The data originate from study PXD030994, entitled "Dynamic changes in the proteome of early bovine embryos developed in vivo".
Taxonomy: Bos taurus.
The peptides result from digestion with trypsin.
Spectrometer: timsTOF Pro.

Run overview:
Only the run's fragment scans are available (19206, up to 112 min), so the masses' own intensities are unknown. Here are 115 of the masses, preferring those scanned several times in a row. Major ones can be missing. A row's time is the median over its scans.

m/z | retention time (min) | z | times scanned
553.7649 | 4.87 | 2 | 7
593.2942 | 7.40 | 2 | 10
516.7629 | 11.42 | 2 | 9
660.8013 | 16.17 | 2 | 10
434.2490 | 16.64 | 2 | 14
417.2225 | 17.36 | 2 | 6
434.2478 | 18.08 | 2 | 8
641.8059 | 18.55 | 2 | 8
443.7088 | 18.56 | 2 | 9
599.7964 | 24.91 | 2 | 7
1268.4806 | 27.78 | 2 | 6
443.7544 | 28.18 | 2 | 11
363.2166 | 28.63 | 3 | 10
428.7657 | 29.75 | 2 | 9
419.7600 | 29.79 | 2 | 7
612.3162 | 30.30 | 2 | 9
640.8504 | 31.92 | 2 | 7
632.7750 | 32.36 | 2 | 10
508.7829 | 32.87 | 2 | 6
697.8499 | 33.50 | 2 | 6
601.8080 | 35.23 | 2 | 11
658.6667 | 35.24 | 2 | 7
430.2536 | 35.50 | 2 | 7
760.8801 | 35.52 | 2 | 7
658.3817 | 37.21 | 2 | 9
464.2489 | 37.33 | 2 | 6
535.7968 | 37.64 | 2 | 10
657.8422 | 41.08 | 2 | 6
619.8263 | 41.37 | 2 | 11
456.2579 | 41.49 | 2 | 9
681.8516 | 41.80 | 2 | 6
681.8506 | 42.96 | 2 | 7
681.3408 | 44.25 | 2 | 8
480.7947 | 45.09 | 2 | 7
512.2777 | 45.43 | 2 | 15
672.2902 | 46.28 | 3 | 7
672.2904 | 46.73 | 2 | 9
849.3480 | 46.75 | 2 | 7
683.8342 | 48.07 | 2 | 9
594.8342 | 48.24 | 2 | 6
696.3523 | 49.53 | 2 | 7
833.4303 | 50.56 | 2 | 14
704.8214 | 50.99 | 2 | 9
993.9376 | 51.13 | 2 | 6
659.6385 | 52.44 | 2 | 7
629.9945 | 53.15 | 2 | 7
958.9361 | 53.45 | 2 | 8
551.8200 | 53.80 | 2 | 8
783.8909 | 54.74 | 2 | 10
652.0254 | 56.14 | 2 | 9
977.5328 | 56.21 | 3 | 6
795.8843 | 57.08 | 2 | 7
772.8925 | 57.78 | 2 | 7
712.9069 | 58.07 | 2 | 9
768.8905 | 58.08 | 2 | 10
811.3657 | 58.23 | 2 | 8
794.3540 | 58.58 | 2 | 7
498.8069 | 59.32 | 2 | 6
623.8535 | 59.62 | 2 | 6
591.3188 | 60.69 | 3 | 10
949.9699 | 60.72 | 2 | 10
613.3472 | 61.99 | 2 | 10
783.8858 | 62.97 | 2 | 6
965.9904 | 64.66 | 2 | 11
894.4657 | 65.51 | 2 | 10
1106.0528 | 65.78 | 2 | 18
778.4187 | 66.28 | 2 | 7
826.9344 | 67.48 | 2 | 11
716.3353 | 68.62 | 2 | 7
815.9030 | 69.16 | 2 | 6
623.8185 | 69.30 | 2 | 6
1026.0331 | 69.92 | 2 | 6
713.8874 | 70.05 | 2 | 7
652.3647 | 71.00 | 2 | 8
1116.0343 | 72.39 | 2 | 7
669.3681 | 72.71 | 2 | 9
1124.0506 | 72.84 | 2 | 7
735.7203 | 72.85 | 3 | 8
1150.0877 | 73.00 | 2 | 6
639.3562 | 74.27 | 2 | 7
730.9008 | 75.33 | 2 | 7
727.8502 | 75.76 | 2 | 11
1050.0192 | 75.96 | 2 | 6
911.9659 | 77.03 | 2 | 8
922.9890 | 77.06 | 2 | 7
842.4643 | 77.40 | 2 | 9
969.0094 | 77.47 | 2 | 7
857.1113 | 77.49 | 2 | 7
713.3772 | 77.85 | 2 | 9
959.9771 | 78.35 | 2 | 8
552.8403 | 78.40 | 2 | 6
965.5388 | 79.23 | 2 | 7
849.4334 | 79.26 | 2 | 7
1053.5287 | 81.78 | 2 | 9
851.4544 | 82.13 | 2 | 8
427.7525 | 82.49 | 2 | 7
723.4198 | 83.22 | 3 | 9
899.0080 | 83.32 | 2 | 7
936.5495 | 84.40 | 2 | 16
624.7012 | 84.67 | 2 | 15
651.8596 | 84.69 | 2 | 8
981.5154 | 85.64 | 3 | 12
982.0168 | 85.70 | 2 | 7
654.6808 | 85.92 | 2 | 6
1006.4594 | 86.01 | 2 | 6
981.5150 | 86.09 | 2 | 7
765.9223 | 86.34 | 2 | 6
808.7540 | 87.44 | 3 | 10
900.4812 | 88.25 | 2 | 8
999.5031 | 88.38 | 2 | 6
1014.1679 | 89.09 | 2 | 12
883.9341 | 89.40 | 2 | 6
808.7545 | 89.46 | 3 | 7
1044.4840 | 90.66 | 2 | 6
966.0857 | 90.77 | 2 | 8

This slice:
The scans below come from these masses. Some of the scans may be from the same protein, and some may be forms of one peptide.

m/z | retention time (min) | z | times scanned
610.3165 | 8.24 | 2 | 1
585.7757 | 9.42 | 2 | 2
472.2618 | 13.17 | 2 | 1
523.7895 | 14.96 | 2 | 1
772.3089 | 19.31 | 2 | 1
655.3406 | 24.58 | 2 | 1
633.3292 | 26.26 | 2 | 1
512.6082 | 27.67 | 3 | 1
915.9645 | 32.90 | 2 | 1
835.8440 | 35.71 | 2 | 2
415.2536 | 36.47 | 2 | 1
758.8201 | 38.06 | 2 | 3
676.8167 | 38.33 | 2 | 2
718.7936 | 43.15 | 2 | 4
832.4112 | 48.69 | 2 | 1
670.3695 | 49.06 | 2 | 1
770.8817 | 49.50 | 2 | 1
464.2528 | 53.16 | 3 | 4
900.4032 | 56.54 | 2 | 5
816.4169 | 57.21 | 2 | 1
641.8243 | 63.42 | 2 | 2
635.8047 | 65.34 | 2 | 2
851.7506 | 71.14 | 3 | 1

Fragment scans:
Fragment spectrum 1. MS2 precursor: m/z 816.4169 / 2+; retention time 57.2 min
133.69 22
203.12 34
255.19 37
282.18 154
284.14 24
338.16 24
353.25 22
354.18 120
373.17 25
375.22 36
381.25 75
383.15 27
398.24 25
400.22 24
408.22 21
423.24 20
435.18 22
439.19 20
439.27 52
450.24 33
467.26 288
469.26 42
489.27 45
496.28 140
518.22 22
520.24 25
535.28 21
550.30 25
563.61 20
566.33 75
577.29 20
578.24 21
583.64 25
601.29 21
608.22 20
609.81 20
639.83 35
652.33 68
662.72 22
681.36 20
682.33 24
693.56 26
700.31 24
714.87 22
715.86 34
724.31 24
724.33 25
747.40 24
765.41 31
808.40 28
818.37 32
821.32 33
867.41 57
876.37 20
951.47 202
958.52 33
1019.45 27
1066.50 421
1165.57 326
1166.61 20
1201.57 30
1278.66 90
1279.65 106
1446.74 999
Annotated peaks: 375.22 -> y3 +EVK; 489.27 -> y4 +N; 652.33 -> y5 +Y; 765.41 -> y6 +L; 951.47 -> y8 +GE; 1066.50 -> y9 +D; 1165.57 -> y10 +V; 1278.66 -> y11 +I; 639.83 -> y11^2+; 1446.74 -> y13 +PA; 354.18 -> b4; 467.26 -> b5 +I; 566.33 -> b6 +V; 681.36 -> b7 +D; 867.41 -> b9 +GE; 747.40 -> y6-H2O; 714.87 -> y13-H2O^2+; 450.24 -> b5-NH3; 439.27 -> a5; 282.18 -> internal-PAI; 381.25 -> internal-PAIV; 496.28 -> internal-PAIVD; 520.24 -> internal-ELYN; 1279.65 -> y11 isotope
Sequences that fit: {"GQPAIVDGELYNEVK": "99%"}
Source protein: Nuclear migration protein nudC (NUDC, Q17QG2)

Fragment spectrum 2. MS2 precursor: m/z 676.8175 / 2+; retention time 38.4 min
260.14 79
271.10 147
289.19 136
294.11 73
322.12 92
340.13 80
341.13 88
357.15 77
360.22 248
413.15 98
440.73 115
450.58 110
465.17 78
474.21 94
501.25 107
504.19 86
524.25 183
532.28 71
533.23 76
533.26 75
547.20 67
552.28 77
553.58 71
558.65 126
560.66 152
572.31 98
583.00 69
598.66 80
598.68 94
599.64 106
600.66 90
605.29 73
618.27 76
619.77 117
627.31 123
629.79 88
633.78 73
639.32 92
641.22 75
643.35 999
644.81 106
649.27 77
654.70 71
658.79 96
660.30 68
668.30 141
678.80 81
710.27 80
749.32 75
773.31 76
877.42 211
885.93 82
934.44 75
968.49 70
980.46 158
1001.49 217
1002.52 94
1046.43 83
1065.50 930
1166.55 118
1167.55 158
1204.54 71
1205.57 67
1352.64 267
Annotated peaks: 289.19 -> y3 +AAK; 360.22 -> y4 +A; 643.35 -> y6 +PW; 877.42 -> y8 +SM[+15.9949]; 1065.50 -> y10 +ST; 533.26 -> y10^2+; 1166.55 -> y11 +T; 710.27 -> b6; 1001.49 -> y10-CH4SO; 501.25 -> y10-CH4SO^2+; 524.25 -> y10-H2O^2+; 357.15 -> b3-H2O; 1046.43 -> b9-H2O; 260.14 -> a2; 668.30 -> precursor-NH3^2+; 1167.55 -> y11 isotope
Sequences that fit: {"WTSTSM[+15.9949]PWAAAK": "99%"}
Source protein: Isoaspartyl peptidase/L-asparaginase (ASRGL1, Q32LE5)

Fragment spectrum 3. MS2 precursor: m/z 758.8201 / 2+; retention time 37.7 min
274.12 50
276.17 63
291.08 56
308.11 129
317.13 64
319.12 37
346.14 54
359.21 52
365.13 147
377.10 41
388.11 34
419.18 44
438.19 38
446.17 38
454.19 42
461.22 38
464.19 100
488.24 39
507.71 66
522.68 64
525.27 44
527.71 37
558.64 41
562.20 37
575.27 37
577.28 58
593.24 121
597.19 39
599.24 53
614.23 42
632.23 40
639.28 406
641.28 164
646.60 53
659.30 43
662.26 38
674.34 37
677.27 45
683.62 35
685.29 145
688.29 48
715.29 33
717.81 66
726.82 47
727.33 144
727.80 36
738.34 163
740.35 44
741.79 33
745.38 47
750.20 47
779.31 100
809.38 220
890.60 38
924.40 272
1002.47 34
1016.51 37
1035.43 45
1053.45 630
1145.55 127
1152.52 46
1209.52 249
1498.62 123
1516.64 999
Annotated peaks: 276.17 -> y2 +TR; 639.28 -> y5 +SEM[+15.9949]; 738.34 -> y6 +V; 809.38 -> y7 +A; 924.40 -> y8 +D; 1053.45 -> y9 +E; 1152.52 -> y10 +V; 1209.52 -> y11 +G; 685.29 -> y12^2+ +C[+57.0215]; 308.11 -> b2 +FC[+57.0215]; 365.13 -> b3 +G; 464.19 -> b4 +V; 593.24 -> b5 +E; 779.31 -> b7 +DA; 575.27 -> y5-CH4SO; 745.38 -> y7-CH4SO; 454.19 -> y8-NH3^2+; 1035.43 -> y9-H2O; 726.82 -> precursor-CH4SO^2+; 1516.64 -> precursor; 317.13 -> internal-C[+57.0215]GV; 446.17 -> internal-C[+57.0215]GVE
Sequences that fit: {"FC[+57.0215]GVEDAVSEM[+15.9949]TR": "99%"}
Source protein: Phosphoserine phosphatase (PSPH, Q2KHU0)

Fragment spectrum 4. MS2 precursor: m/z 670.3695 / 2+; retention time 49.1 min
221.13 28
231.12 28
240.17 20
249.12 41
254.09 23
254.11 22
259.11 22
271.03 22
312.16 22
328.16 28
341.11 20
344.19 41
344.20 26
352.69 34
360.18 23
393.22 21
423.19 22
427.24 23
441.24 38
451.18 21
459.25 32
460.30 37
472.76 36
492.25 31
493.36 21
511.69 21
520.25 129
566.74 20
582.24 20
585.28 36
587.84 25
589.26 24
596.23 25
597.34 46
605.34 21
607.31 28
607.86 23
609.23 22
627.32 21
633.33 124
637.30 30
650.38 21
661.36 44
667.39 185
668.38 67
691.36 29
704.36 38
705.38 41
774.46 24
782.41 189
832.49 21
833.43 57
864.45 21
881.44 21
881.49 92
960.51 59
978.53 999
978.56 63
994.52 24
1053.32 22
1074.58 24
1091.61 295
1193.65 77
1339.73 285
Annotated peaks: 667.39 -> y6; 782.41 -> y7 +D; 881.49 -> y8 +V; 441.24 -> y8^2+; 978.53 -> y9 +P; 1091.61 -> y10 +L; 881.44 -> b8; 994.52 -> b9 +L; 1193.65 -> b11 +AQ; 864.45 -> y8-NH3; 960.51 -> y9-H2O; 1074.58 -> y10-NH3; 587.84 -> y11-H2O^2+; 231.12 -> b2-H2O; 344.19 -> b3-H2O; 221.13 -> a2; 661.36 -> precursor-H2O^2+; 1339.73 -> precursor; 393.22 -> internal-HALA; 520.25 -> internal-PVDHA; 633.33 -> internal-PVDHAL
Sequences that fit: {"FTLPVDHALAQK": "99%"}
Source protein: STEAP3 metalloreductase (STEAP3, A0A3Q1LPT9)

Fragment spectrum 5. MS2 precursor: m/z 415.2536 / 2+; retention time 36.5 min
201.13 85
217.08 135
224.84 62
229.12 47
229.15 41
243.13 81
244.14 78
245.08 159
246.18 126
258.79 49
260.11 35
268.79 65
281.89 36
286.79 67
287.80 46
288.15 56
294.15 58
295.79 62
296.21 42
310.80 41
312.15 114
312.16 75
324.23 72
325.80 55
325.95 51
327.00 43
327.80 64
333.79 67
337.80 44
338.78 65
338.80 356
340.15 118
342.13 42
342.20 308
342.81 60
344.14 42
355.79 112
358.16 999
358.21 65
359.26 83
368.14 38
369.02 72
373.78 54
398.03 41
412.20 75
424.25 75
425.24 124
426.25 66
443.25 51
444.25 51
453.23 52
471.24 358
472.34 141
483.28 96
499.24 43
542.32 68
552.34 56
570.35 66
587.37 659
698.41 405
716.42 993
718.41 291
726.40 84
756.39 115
Annotated peaks: 246.18 -> y2 +VK; 359.26 -> y3 +I; 472.34 -> y4 +L; 587.37 -> y5 +D; 716.42 -> y6 +E; 243.13 -> b2 +LE; 358.16 -> b3 +D; 471.24 -> b4 +L; 229.15 -> y2-NH3; 570.35 -> y5-NH3; 340.15 -> b3-H2O; 453.23 -> b4-H2O; 443.25 -> a4
Sequences that fit: {"LEDLIVK": "99%"}
Source protein: Acetyl-CoA acetyltransferase, mitochondrial (ACAT1, Q29RZ0)

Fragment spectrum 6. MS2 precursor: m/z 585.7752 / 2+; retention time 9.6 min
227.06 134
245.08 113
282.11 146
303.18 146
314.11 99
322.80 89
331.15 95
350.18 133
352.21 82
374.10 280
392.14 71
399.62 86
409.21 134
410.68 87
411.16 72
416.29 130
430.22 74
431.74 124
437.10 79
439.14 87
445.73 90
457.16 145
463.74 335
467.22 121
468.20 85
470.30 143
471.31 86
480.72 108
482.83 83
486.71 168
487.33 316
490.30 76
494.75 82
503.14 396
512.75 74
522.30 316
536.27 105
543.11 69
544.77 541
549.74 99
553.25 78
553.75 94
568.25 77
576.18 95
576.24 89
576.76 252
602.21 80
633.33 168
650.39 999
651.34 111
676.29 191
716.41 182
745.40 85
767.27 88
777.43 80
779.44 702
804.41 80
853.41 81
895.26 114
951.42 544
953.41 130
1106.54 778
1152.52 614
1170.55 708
Annotated peaks: 416.29 -> y3 +LRK; 487.33 -> y4 +A; 650.39 -> y5 +Y; 779.44 -> y6 +E; 463.74 -> y7^2+ +M[+15.9949]; 245.08 -> b2 +ED; 470.30 -> y4-NH3; 431.74 -> y7-CH4SO^2+; 227.06 -> b2-H2O; 374.10 -> b3-H2O; 457.16 -> b4-CH4SO; 503.14 -> b4-H2O; 576.76 -> precursor-H2O^2+
Sequences that fit: {"EDM[+15.9949]EYALRK": "99%"}
Source protein: Serine/arginine-rich splicing factor 9 (LOC101903900, A0AAA9S8J7)

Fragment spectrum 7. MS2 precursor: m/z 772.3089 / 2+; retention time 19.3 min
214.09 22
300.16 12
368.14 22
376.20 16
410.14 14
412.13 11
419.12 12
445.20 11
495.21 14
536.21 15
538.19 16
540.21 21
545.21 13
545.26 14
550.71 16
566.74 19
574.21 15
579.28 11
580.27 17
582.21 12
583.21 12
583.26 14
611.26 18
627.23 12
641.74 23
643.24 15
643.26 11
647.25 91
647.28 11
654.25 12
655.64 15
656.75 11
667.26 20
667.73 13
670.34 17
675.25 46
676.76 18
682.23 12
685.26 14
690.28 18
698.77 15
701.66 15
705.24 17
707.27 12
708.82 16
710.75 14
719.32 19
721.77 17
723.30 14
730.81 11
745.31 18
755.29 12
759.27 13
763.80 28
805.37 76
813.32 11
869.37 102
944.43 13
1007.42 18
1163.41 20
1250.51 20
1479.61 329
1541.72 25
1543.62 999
Annotated peaks: 869.37 -> y7; 698.77 -> y11^2+; 410.14 -> b3 +FM[+15.9949]D; 538.19 -> b4 +Q; 675.25 -> b5 +H; 1163.41 -> b9; 582.21 -> b9^2+; 805.37 -> y7-CH4SO; 495.21 -> y8-NH3^2+; 611.26 -> b5-CH4SO; 755.29 -> b6-NH3; 647.25 -> a5; 763.80 -> precursor-NH3^2+; 1543.62 -> precursor
Sequences that fit: {"FM[+15.9949]DQHPEM[+15.9949]DFSK": "90%"}
Source protein: Nuclear migration protein nudC (NUDC, Q17QG2)

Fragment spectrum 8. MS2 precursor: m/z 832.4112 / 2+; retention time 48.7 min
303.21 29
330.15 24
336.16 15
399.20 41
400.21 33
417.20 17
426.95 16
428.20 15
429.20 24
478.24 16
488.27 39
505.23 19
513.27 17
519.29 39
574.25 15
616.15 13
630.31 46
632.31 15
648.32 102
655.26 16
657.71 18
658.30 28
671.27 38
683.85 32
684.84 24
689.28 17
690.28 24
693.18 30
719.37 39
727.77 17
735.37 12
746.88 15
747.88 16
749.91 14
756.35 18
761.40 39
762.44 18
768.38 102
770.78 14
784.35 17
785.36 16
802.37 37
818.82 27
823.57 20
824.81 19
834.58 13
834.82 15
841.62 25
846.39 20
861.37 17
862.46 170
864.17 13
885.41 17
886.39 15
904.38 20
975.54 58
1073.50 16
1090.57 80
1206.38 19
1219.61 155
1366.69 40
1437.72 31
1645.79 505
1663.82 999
Annotated peaks: 303.21 -> y2 +RK; 519.29 -> y4 +SE; 648.32 -> y5 +E; 761.40 -> y6 +L; 862.46 -> y7 +T; 975.54 -> y8 +I; 488.27 -> y8^2+; 1090.57 -> y9 +D; 1219.61 -> y10 +E; 1366.69 -> y11 +F; 683.85 -> y11^2+; 1437.72 -> y12 +A; 719.37 -> y12^2+; 574.25 -> b5; 689.28 -> b6 +D; 802.37 -> b7 +I; 630.31 -> y5-H2O; 671.27 -> b6-H2O; 784.35 -> b7-H2O; 885.41 -> b8-H2O; 1663.82 -> precursor; 505.23 -> internal-FEDI
Sequences that fit: {"EPAFEDITLESERK": "99%"}
Source protein: Pre-mRNA processing factor 40 homolog A (PRPF40A, A0A3Q1MF35)

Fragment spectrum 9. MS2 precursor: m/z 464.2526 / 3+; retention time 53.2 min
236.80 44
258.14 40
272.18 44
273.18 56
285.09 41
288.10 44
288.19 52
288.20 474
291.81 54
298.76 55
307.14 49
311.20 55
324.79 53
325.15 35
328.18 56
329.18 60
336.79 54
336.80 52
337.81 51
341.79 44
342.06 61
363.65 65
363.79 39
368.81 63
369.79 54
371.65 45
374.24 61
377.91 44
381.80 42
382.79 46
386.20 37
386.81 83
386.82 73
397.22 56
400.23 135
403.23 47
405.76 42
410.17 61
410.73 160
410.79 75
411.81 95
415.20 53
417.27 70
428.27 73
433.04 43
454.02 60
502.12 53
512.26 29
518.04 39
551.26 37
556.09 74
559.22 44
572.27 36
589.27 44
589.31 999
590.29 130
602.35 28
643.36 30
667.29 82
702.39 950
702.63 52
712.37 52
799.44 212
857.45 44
Annotated peaks: nothing assigned
Sequences that fit: not identified

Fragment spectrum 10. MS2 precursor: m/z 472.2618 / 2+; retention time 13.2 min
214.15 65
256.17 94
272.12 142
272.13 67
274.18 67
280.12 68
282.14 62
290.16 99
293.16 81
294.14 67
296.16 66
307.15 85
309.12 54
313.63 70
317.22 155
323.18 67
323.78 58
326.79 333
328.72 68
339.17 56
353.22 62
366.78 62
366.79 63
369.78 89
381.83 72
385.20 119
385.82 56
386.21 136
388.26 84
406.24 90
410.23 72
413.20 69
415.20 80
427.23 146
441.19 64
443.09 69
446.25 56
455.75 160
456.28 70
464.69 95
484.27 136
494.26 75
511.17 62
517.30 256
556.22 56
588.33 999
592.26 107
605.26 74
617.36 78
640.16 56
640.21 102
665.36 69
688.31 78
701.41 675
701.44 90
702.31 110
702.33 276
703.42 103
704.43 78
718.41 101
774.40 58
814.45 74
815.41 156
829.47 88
Annotated peaks: 517.30 -> y5; 588.33 -> y6 +A; 701.41 -> y7 +I; 829.47 -> y8 +Q; 427.23 -> b4; 406.24 -> y8-H2O^2+; 339.17 -> b3-NH3; 385.20 -> internal-IAAE
Sequences that fit: {"NQIAAEVAK": "99%"}
Source protein: Methionine--tRNA ligase, cytoplasmic (MARS1, Q2T9L8)

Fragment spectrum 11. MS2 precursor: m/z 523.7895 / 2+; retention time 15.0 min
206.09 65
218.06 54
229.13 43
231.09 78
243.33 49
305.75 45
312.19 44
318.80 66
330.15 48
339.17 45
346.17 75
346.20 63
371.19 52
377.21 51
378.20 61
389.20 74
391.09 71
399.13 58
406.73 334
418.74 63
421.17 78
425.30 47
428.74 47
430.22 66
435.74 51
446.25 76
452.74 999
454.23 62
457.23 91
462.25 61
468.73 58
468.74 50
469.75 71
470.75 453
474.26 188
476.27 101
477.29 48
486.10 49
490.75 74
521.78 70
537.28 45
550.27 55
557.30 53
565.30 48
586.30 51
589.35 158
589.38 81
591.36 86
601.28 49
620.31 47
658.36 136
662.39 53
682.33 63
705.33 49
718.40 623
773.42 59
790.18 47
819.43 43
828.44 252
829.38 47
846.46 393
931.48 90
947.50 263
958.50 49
Annotated peaks: 377.21 -> y3 +TEK; 476.27 -> y4 +V; 589.35 -> y5 +I; 718.40 -> y6 +E; 846.46 -> y7 +Q; 947.50 -> y8 +T; 474.26 -> y8^2+; 828.44 -> y7-H2O; 371.19 -> internal-QEI
Sequences that fit: {"VTQEIVTEK": "99%"}
Source protein: Desmoglein 2 (DSG2, A0AAA9RYG1)

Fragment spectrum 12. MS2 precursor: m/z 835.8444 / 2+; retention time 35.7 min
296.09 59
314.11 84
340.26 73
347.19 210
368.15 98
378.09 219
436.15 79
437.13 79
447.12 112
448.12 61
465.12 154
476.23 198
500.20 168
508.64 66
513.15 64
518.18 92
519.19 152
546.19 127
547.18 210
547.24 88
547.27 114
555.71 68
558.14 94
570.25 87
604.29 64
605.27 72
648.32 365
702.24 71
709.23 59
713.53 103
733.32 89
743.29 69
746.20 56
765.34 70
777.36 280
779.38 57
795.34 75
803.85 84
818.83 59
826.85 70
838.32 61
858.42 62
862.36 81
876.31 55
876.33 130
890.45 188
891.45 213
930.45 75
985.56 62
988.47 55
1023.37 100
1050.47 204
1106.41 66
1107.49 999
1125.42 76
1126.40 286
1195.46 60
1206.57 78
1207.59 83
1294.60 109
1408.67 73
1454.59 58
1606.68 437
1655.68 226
Annotated peaks: 347.19 -> y3 +EAK; 476.23 -> y4 +E; 547.27 -> y5 +A; 648.32 -> y6 +T; 777.36 -> y7 +E; 890.45 -> y8 +L; 1050.47 -> y9 +C[+57.0215]; 1107.49 -> y10 +G; 1206.57 -> y11 +V; 378.09 -> b3 +M[+15.9949]DD; 465.12 -> b4 +S; 1023.37 -> b9; 1195.46 -> b11 +TA; 447.12 -> b4-H2O; 500.20 -> b5-CH4SO; 546.19 -> b5-H2O; 876.31 -> b8-H2O; 1106.41 -> b10-H2O; 437.13 -> a4; 803.85 -> precursor-CH4SO^2+; 826.85 -> precursor-H2O^2+; 891.45 -> y8 isotope
Sequences that fit: {"M[+15.9949]DDSVGC[+57.0215]LETAEEAK": "99%"}
Source protein: Myosin-9 (MYH9, F1MQ37)

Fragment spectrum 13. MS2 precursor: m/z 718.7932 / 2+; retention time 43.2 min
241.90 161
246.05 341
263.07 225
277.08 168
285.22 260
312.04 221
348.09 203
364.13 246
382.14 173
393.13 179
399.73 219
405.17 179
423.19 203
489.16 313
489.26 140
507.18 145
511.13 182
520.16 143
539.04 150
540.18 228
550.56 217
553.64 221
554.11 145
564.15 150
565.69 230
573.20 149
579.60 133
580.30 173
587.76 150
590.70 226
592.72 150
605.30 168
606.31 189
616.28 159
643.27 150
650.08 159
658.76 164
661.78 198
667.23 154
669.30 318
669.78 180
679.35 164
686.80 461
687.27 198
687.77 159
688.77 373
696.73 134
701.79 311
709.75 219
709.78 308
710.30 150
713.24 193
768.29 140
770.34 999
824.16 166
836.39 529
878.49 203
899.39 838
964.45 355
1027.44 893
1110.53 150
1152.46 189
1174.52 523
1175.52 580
Annotated peaks: 669.30 -> y5; 770.34 -> y6 +T; 899.39 -> y7 +E; 1027.44 -> y8 +Q; 1174.52 -> y9 +F; 587.76 -> y9^2+; 263.07 -> b2 +DM[+15.9949]; 667.23 -> b5 +FQE; 768.29 -> b6 +T; 605.30 -> y5-CH4SO; 382.14 -> a3; 709.78 -> precursor-H2O^2+; 405.17 -> internal-FQE; 507.18 -> internal-ETM[+15.9949]E; 1175.52 -> y9 isotope
Sequences that fit: {"DM[+15.9949]FQETM[+15.9949]EAFR": "99%"}
Source protein: Myosin-9 (MYH9, F1MQ37)

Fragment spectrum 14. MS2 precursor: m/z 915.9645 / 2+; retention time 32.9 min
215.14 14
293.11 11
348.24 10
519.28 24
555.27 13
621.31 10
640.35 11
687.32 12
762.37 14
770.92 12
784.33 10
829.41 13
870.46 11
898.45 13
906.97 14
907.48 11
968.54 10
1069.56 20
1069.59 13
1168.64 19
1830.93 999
Annotated peaks: 519.28 -> y5; 968.54 -> y9; 1069.56 -> y10 +T; 1168.64 -> y11 +V; 293.11 -> b2 +YE; 762.37 -> b6; 640.35 -> y12-NH3^2+; 906.97 -> precursor-H2O^2+; 1830.93 -> precursor
Sequences that fit: {"YEELQVTVGRHGDSLK": "90%"}
Source protein: Keratin, type II cytoskeletal 2 epidermal (KRT2, P35908, Homo sapiens) (or a close relative), a common contaminant

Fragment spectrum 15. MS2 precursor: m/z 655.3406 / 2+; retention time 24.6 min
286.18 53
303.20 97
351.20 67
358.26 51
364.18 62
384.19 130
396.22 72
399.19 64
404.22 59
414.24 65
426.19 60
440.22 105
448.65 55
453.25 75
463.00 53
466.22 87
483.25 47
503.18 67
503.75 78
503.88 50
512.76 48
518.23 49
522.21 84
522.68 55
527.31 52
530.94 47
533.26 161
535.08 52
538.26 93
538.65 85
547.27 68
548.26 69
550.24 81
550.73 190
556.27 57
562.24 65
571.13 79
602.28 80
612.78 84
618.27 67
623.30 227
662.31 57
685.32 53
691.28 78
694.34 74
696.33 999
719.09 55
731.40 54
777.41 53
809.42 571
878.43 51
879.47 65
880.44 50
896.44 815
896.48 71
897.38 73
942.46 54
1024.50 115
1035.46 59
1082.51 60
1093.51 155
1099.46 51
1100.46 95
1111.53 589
Annotated peaks: 404.22 -> y3 +QTR; 533.26 -> y4 +E; 696.33 -> y5 +Y; 809.42 -> y6 +L; 896.44 -> y7 +S; 1024.50 -> y8 +Q; 512.76 -> y8^2+; 1111.53 -> y9 +S; 556.27 -> y9^2+; 286.18 -> b3 +VVS; 777.41 -> b7; 878.43 -> y7-H2O; 440.22 -> y7-NH3^2+; 503.75 -> y8-H2O^2+; 1093.51 -> y9-H2O; 547.27 -> y9-H2O^2+; 396.22 -> b4-H2O; 483.25 -> b5-H2O; 364.18 -> internal-SLY
Sequences that fit: {"VVSQSLYEQTR": "99%"}
Source protein: Desmoglein 2 (DSG2, A0AAA9RYG1)

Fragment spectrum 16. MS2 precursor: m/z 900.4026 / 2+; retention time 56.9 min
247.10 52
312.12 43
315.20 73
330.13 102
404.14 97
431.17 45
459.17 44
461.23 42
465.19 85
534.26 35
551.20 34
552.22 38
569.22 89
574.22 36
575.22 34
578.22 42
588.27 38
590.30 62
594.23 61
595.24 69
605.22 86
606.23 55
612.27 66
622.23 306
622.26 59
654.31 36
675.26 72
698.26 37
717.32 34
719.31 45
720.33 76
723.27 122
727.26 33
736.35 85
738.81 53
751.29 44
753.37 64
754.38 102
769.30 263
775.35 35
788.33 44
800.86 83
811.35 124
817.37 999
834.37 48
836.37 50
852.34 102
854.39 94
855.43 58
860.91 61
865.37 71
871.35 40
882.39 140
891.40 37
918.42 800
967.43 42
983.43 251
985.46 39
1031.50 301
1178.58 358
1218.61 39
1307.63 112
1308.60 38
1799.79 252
Annotated peaks: 315.20 -> y3 +APK; 720.33 -> y6 +M[+15.9949]EE; 817.37 -> y7 +P; 918.42 -> y8 +T; 1031.50 -> y9 +L; 1178.58 -> y10 +F; 1307.63 -> y11 +E; 654.31 -> y11^2+; 330.13 -> b3 +AEE; 622.23 -> b5 +YE; 769.30 -> b6 +F; 882.39 -> b7 +L; 983.43 -> b8 +T; 753.37 -> y7-CH4SO; 312.12 -> b3-H2O; 751.29 -> b6-H2O; 854.39 -> a7; 891.40 -> precursor-H2O^2+; 1799.79 -> precursor
Sequences that fit: {"AEEYEFLTPM[+15.9949]EEAPK": "99%"}
Source protein: Rho GDP-dissociation inhibitor 1 (ARHGDIA, P19803)

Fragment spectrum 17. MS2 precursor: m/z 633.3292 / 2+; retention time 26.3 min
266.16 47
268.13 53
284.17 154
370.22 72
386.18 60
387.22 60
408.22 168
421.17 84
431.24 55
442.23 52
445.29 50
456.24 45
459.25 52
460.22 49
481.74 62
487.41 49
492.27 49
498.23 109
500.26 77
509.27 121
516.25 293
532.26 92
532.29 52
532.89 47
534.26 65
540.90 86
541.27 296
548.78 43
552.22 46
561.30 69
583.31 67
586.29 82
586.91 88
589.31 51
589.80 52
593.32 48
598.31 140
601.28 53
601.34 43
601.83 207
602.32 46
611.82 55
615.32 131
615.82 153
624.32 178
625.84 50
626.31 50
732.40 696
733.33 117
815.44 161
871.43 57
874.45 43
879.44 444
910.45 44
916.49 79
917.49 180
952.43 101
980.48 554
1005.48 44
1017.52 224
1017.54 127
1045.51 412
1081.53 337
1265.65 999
Annotated peaks: 284.17 -> y2 +HK; 431.24 -> y3 +F; 532.29 -> y4 +T; 732.40 -> y6 +VT; 879.44 -> y7 +M[+15.9949]; 980.48 -> y8 +T; 1081.53 -> y9 +T; 541.27 -> y9^2+; 534.26 -> b5; 266.16 -> y2-H2O; 815.44 -> y7-CH4SO; 916.49 -> y8-CH4SO; 481.74 -> y8-H2O^2+; 1017.54 -> y9-CH4SO; 509.27 -> y9-CH4SO^2+; 532.26 -> y9-H2O^2+; 516.25 -> b5-H2O; 615.32 -> b6-H2O; 624.32 -> precursor-H2O^2+; 1265.65 -> precursor; 386.18 -> internal-TFH
Sequences that fit: {"ALTTM[+15.9949]VTTFHK": "99%"}
Source protein: Protein S100 (S100A5, A0AAA9SGE0)

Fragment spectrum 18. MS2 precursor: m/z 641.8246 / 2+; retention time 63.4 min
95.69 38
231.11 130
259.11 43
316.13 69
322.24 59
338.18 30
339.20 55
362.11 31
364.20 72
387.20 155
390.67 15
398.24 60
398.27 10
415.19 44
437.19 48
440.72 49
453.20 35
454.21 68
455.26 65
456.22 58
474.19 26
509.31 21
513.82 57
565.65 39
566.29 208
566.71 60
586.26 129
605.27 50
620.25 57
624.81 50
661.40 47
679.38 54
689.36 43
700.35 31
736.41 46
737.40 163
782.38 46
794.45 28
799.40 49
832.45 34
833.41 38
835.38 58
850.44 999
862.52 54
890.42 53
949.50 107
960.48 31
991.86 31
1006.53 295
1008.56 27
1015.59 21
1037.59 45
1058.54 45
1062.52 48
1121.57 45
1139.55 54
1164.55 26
Annotated peaks: 453.20 -> y3 +YDR; 566.29 -> y4 +I; 679.38 -> y5 +L; 736.41 -> y6 +G; 850.44 -> y7 +N; 949.50 -> y8 +V; 1006.53 -> y9 +G; 832.45 -> y7-H2O; 833.41 -> y7-NH3; 259.11 -> b2-H2O; 316.13 -> b3-H2O; 586.26 -> b6-H2O
Sequences that fit: {"EFGVNGLIYDR": "99%"}
Source protein: Glycerophosphocholine phosphodiesterase GPCPD1 (GPCPD1, A0A3Q1N041)

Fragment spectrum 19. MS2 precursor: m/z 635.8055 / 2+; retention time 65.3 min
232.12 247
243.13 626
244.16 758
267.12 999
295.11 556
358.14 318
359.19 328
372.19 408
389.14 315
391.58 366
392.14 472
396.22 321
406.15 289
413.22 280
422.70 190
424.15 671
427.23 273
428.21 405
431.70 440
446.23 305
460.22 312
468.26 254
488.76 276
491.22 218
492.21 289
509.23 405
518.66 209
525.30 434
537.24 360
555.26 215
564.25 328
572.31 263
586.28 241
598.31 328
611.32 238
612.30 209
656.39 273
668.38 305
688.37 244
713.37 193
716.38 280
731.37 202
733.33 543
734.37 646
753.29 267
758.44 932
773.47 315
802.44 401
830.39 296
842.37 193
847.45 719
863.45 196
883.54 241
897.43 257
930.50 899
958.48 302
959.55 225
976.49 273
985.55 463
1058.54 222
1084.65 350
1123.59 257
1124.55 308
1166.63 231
Annotated peaks: 244.16 -> y2 +PK; 359.19 -> y3 +D; 734.37 -> y6 +VFE; 847.45 -> y7 +I; 976.49 -> y8 +E; 488.76 -> y8^2+; 1123.59 -> y9 +F; 295.11 -> b2 +M[+15.9949]F; 424.15 -> b3 +E; 537.24 -> b4 +I; 716.38 -> y6-H2O; 958.48 -> y8-H2O; 406.15 -> b3-H2O; 572.31 -> b5-CH4SO; 267.12 -> a2
Sequences that fit: {"M[+15.9949]FEIVFEDPK": "99%"}
Source protein: Bifunctional glutamate/proline--tRNA ligase (EPRS1, A0AAA9TMZ2)

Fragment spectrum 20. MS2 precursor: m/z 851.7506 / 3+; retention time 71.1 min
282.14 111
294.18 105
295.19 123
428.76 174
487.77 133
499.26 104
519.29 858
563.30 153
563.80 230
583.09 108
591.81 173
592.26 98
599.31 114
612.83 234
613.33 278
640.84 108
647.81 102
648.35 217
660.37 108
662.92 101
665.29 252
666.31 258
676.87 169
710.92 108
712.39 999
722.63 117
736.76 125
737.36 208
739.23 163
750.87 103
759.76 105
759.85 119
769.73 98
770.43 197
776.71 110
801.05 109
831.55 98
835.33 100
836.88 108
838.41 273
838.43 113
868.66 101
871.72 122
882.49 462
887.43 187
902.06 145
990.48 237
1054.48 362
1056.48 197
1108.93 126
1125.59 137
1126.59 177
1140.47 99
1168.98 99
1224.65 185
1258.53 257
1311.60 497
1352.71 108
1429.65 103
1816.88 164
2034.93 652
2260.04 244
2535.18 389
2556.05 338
Annotated peaks: 294.18 -> y2 +FK; 519.29 -> y5 +PGA; 666.31 -> y6 +M[+15.9949]; 737.36 -> y7 +A; 838.41 -> y8 +T; 1054.48 -> y10 +SE; 1258.53 -> y12 +GM[+15.9949]; 665.29 -> y13^2+ +A; 599.31 -> b5; 712.39 -> b6 +I; 882.49 -> b8 +GL; 499.26 -> b9^2+ +D; 1125.59 -> b10 +Q; 563.30 -> b10^2+; 1224.65 -> b11 +V; 612.83 -> b11^2+; 648.35 -> b12^2+ +A; 1352.71 -> b13 +G; 676.87 -> b13^2+; 1816.88 -> b17; 2034.93 -> b19 +AM[+15.9949]; 2260.04 -> b22 +PGA; 990.48 -> y10-CH4SO; 592.26 -> y11-H2O^2+; 613.33 -> b11^2+ isotope
Sequences that fit: {"DVDRIIGLDQVAGM[+15.9949]SETAM[+15.9949]PGAFK": "99%"}
Source protein: Myosin-9 (MYH9, F1MQ37)

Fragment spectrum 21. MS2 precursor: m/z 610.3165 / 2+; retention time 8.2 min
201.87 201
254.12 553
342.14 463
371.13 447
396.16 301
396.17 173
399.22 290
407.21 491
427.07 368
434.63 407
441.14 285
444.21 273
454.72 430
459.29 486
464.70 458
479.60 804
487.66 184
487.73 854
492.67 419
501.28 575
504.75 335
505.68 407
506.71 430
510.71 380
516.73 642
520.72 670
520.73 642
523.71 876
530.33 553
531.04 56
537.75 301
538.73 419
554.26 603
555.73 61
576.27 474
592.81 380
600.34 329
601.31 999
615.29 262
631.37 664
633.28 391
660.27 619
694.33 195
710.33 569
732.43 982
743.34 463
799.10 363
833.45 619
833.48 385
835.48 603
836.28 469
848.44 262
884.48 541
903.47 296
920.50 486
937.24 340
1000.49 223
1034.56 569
Annotated peaks: 459.29 -> y4; 530.33 -> y5 +A; 631.37 -> y6 +T; 732.43 -> y7 +T; 833.48 -> y8 +T; 920.50 -> y9 +S; 1034.56 -> y10 +N; 903.47 -> y9-NH3; 743.34 -> b9-H2O; 601.31 -> precursor-H2O^2+
Sequences that fit: {"GAGNSTTTAQLAK": "99%"}
Source protein: Glycerophosphocholine phosphodiesterase GPCPD1 (GPCPD1, A0A3Q1N041)

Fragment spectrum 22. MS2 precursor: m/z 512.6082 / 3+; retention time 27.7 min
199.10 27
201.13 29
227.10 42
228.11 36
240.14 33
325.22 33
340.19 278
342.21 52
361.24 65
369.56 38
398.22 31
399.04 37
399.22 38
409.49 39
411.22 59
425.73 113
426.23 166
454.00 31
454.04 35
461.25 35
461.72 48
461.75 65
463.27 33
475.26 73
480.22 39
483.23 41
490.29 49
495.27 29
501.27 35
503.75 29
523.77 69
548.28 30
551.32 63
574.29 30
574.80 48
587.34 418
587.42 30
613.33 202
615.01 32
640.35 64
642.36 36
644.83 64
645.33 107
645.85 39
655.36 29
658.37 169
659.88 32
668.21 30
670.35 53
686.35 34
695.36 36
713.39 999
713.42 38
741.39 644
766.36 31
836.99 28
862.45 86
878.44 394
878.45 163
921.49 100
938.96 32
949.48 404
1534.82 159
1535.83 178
Annotated peaks: 361.24 -> y3 +LTK; 490.29 -> y4 +E; 587.34 -> y5 +P; 658.37 -> y6 +A; 398.22 -> y7^2+ +H; 613.33 -> b5; 670.35 -> b6 +G; 741.39 -> b7 +A; 878.45 -> b8 +H; 949.48 -> b9 +A; 523.77 -> b10^2+ +P; 644.83 -> b12^2+ +EL; 695.36 -> b13^2+ +T; 645.85 -> y12-NH3^2+; 686.35 -> b13-H2O^2+; 201.13 -> a2; 713.39 -> a7; 921.49 -> a9; 340.19 -> internal-PEL; 411.22 -> internal-APEL
Sequences that fit: {"IDRLDGAHAPELTK": "99%"}
Source protein: Glutaredoxin-3 (GLRX3, Q58DA7)

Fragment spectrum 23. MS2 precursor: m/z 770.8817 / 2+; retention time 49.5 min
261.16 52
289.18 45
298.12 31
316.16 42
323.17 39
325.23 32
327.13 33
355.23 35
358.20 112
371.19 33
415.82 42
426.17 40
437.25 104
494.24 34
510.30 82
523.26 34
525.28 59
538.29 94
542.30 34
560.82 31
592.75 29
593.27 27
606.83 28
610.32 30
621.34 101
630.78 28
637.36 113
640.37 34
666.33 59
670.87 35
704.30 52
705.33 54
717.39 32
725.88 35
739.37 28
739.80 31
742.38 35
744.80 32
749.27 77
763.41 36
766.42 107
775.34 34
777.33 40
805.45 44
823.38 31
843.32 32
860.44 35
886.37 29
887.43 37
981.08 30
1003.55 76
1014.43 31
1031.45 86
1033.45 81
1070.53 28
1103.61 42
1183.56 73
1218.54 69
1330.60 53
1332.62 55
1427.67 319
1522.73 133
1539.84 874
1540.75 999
Annotated peaks: 261.16 -> y2 +NK; 358.20 -> y3 +P; 704.30 -> y6 +C[+57.0215]AD; 775.34 -> y7 +A; 1031.45 -> y9 +QQ; 1330.60 -> y11 +LW; 1427.67 -> y12 +P; 510.30 -> b4; 766.42 -> b6 +QQ; 1183.56 -> b10; 886.37 -> y8-NH3; 1014.43 -> y9-NH3; 705.33 -> y12-H2O^2+; 621.34 -> b5-NH3; 1540.75 -> precursor; 327.13 -> internal-DPN; 525.28 -> internal-PLWQ
Sequences that fit: {"LPLWQQAC[+57.0215]ADPNK": "99%"}
Source protein: BAR/IMD domain-containing adapter protein 2 (BAIAP2, Q5EAD0)

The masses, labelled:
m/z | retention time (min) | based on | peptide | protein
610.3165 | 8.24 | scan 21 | GAGNSTTTAQLAK | GPCPD1
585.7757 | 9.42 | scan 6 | EDM[+15.9949]EYALRK | Serine/arginine-rich splicing factor 9 (A0AAA9S8J7)
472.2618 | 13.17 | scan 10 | NQIAAEVAK | MARS1
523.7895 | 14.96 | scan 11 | VTQEIVTEK | DSG2
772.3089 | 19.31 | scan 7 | FM[+15.9949]DQHPEM[+15.9949]DFSK | NUDC
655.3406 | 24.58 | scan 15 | VVSQSLYEQTR | DSG2
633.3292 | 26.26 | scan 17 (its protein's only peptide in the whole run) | ALTTM[+15.9949]VTTFHK | S100A5 (rests on one peptide)
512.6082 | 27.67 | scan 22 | IDRLDGAHAPELTK | GLRX3
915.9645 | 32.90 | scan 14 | YEELQVTVGRHGDSLK | KRT2 of Homo sapiens (or a close relative), a contaminant
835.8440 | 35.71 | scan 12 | M[+15.9949]DDSVGC[+57.0215]LETAEEAK | MYH9
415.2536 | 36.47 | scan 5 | LEDLIVK | ACAT1
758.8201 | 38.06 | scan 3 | FC[+57.0215]GVEDAVSEM[+15.9949]TR | PSPH
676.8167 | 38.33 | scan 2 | WTSTSM[+15.9949]PWAAAK | ASRGL1
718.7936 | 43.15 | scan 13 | DM[+15.9949]FQETM[+15.9949]EAFR | MYH9
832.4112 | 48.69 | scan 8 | EPAFEDITLESERK | PRPF40A
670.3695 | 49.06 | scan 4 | FTLPVDHALAQK | STEAP3
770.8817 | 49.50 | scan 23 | LPLWQQAC[+57.0215]ADPNK | BAIAP2
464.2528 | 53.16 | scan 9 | unlabelled | -
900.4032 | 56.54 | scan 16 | AEEYEFLTPM[+15.9949]EEAPK | ARHGDIA
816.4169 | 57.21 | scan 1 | GQPAIVDGELYNEVK | NUDC
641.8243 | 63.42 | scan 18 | EFGVNGLIYDR | GPCPD1
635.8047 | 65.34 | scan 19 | M[+15.9949]FEIVFEDPK | EPRS1
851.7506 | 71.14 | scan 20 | DVDRIIGLDQVAGM[+15.9949]SETAM[+15.9949]PGAFK | MYH9

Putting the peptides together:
- Scans 1 and 7: 2 peptides of Nuclear migration protein nudC (NUDC, Q17QG2). These scans cover residues 214-228 and 317-328 of its 332 residues.
- Scans 11 and 15: 2 peptides of Desmoglein 2 (DSG2, A0AAA9RYG1). These scans cover residues 1015-1025 and 1052-1060 of its 1269 residues.
- Scans 12, 13 and 20: 3 peptides of Myosin-9 (MYH9, F1MQ37). These scans cover residues 317-327, 614-637 and 1373-1387 of its 1965 residues.
- Scans 18 and 21: 2 peptides of Glycerophosphocholine phosphodiesterase GPCPD1 (GPCPD1, A0A3Q1N041). These scans cover residues 325-337 and 600-610 of its 672 residues.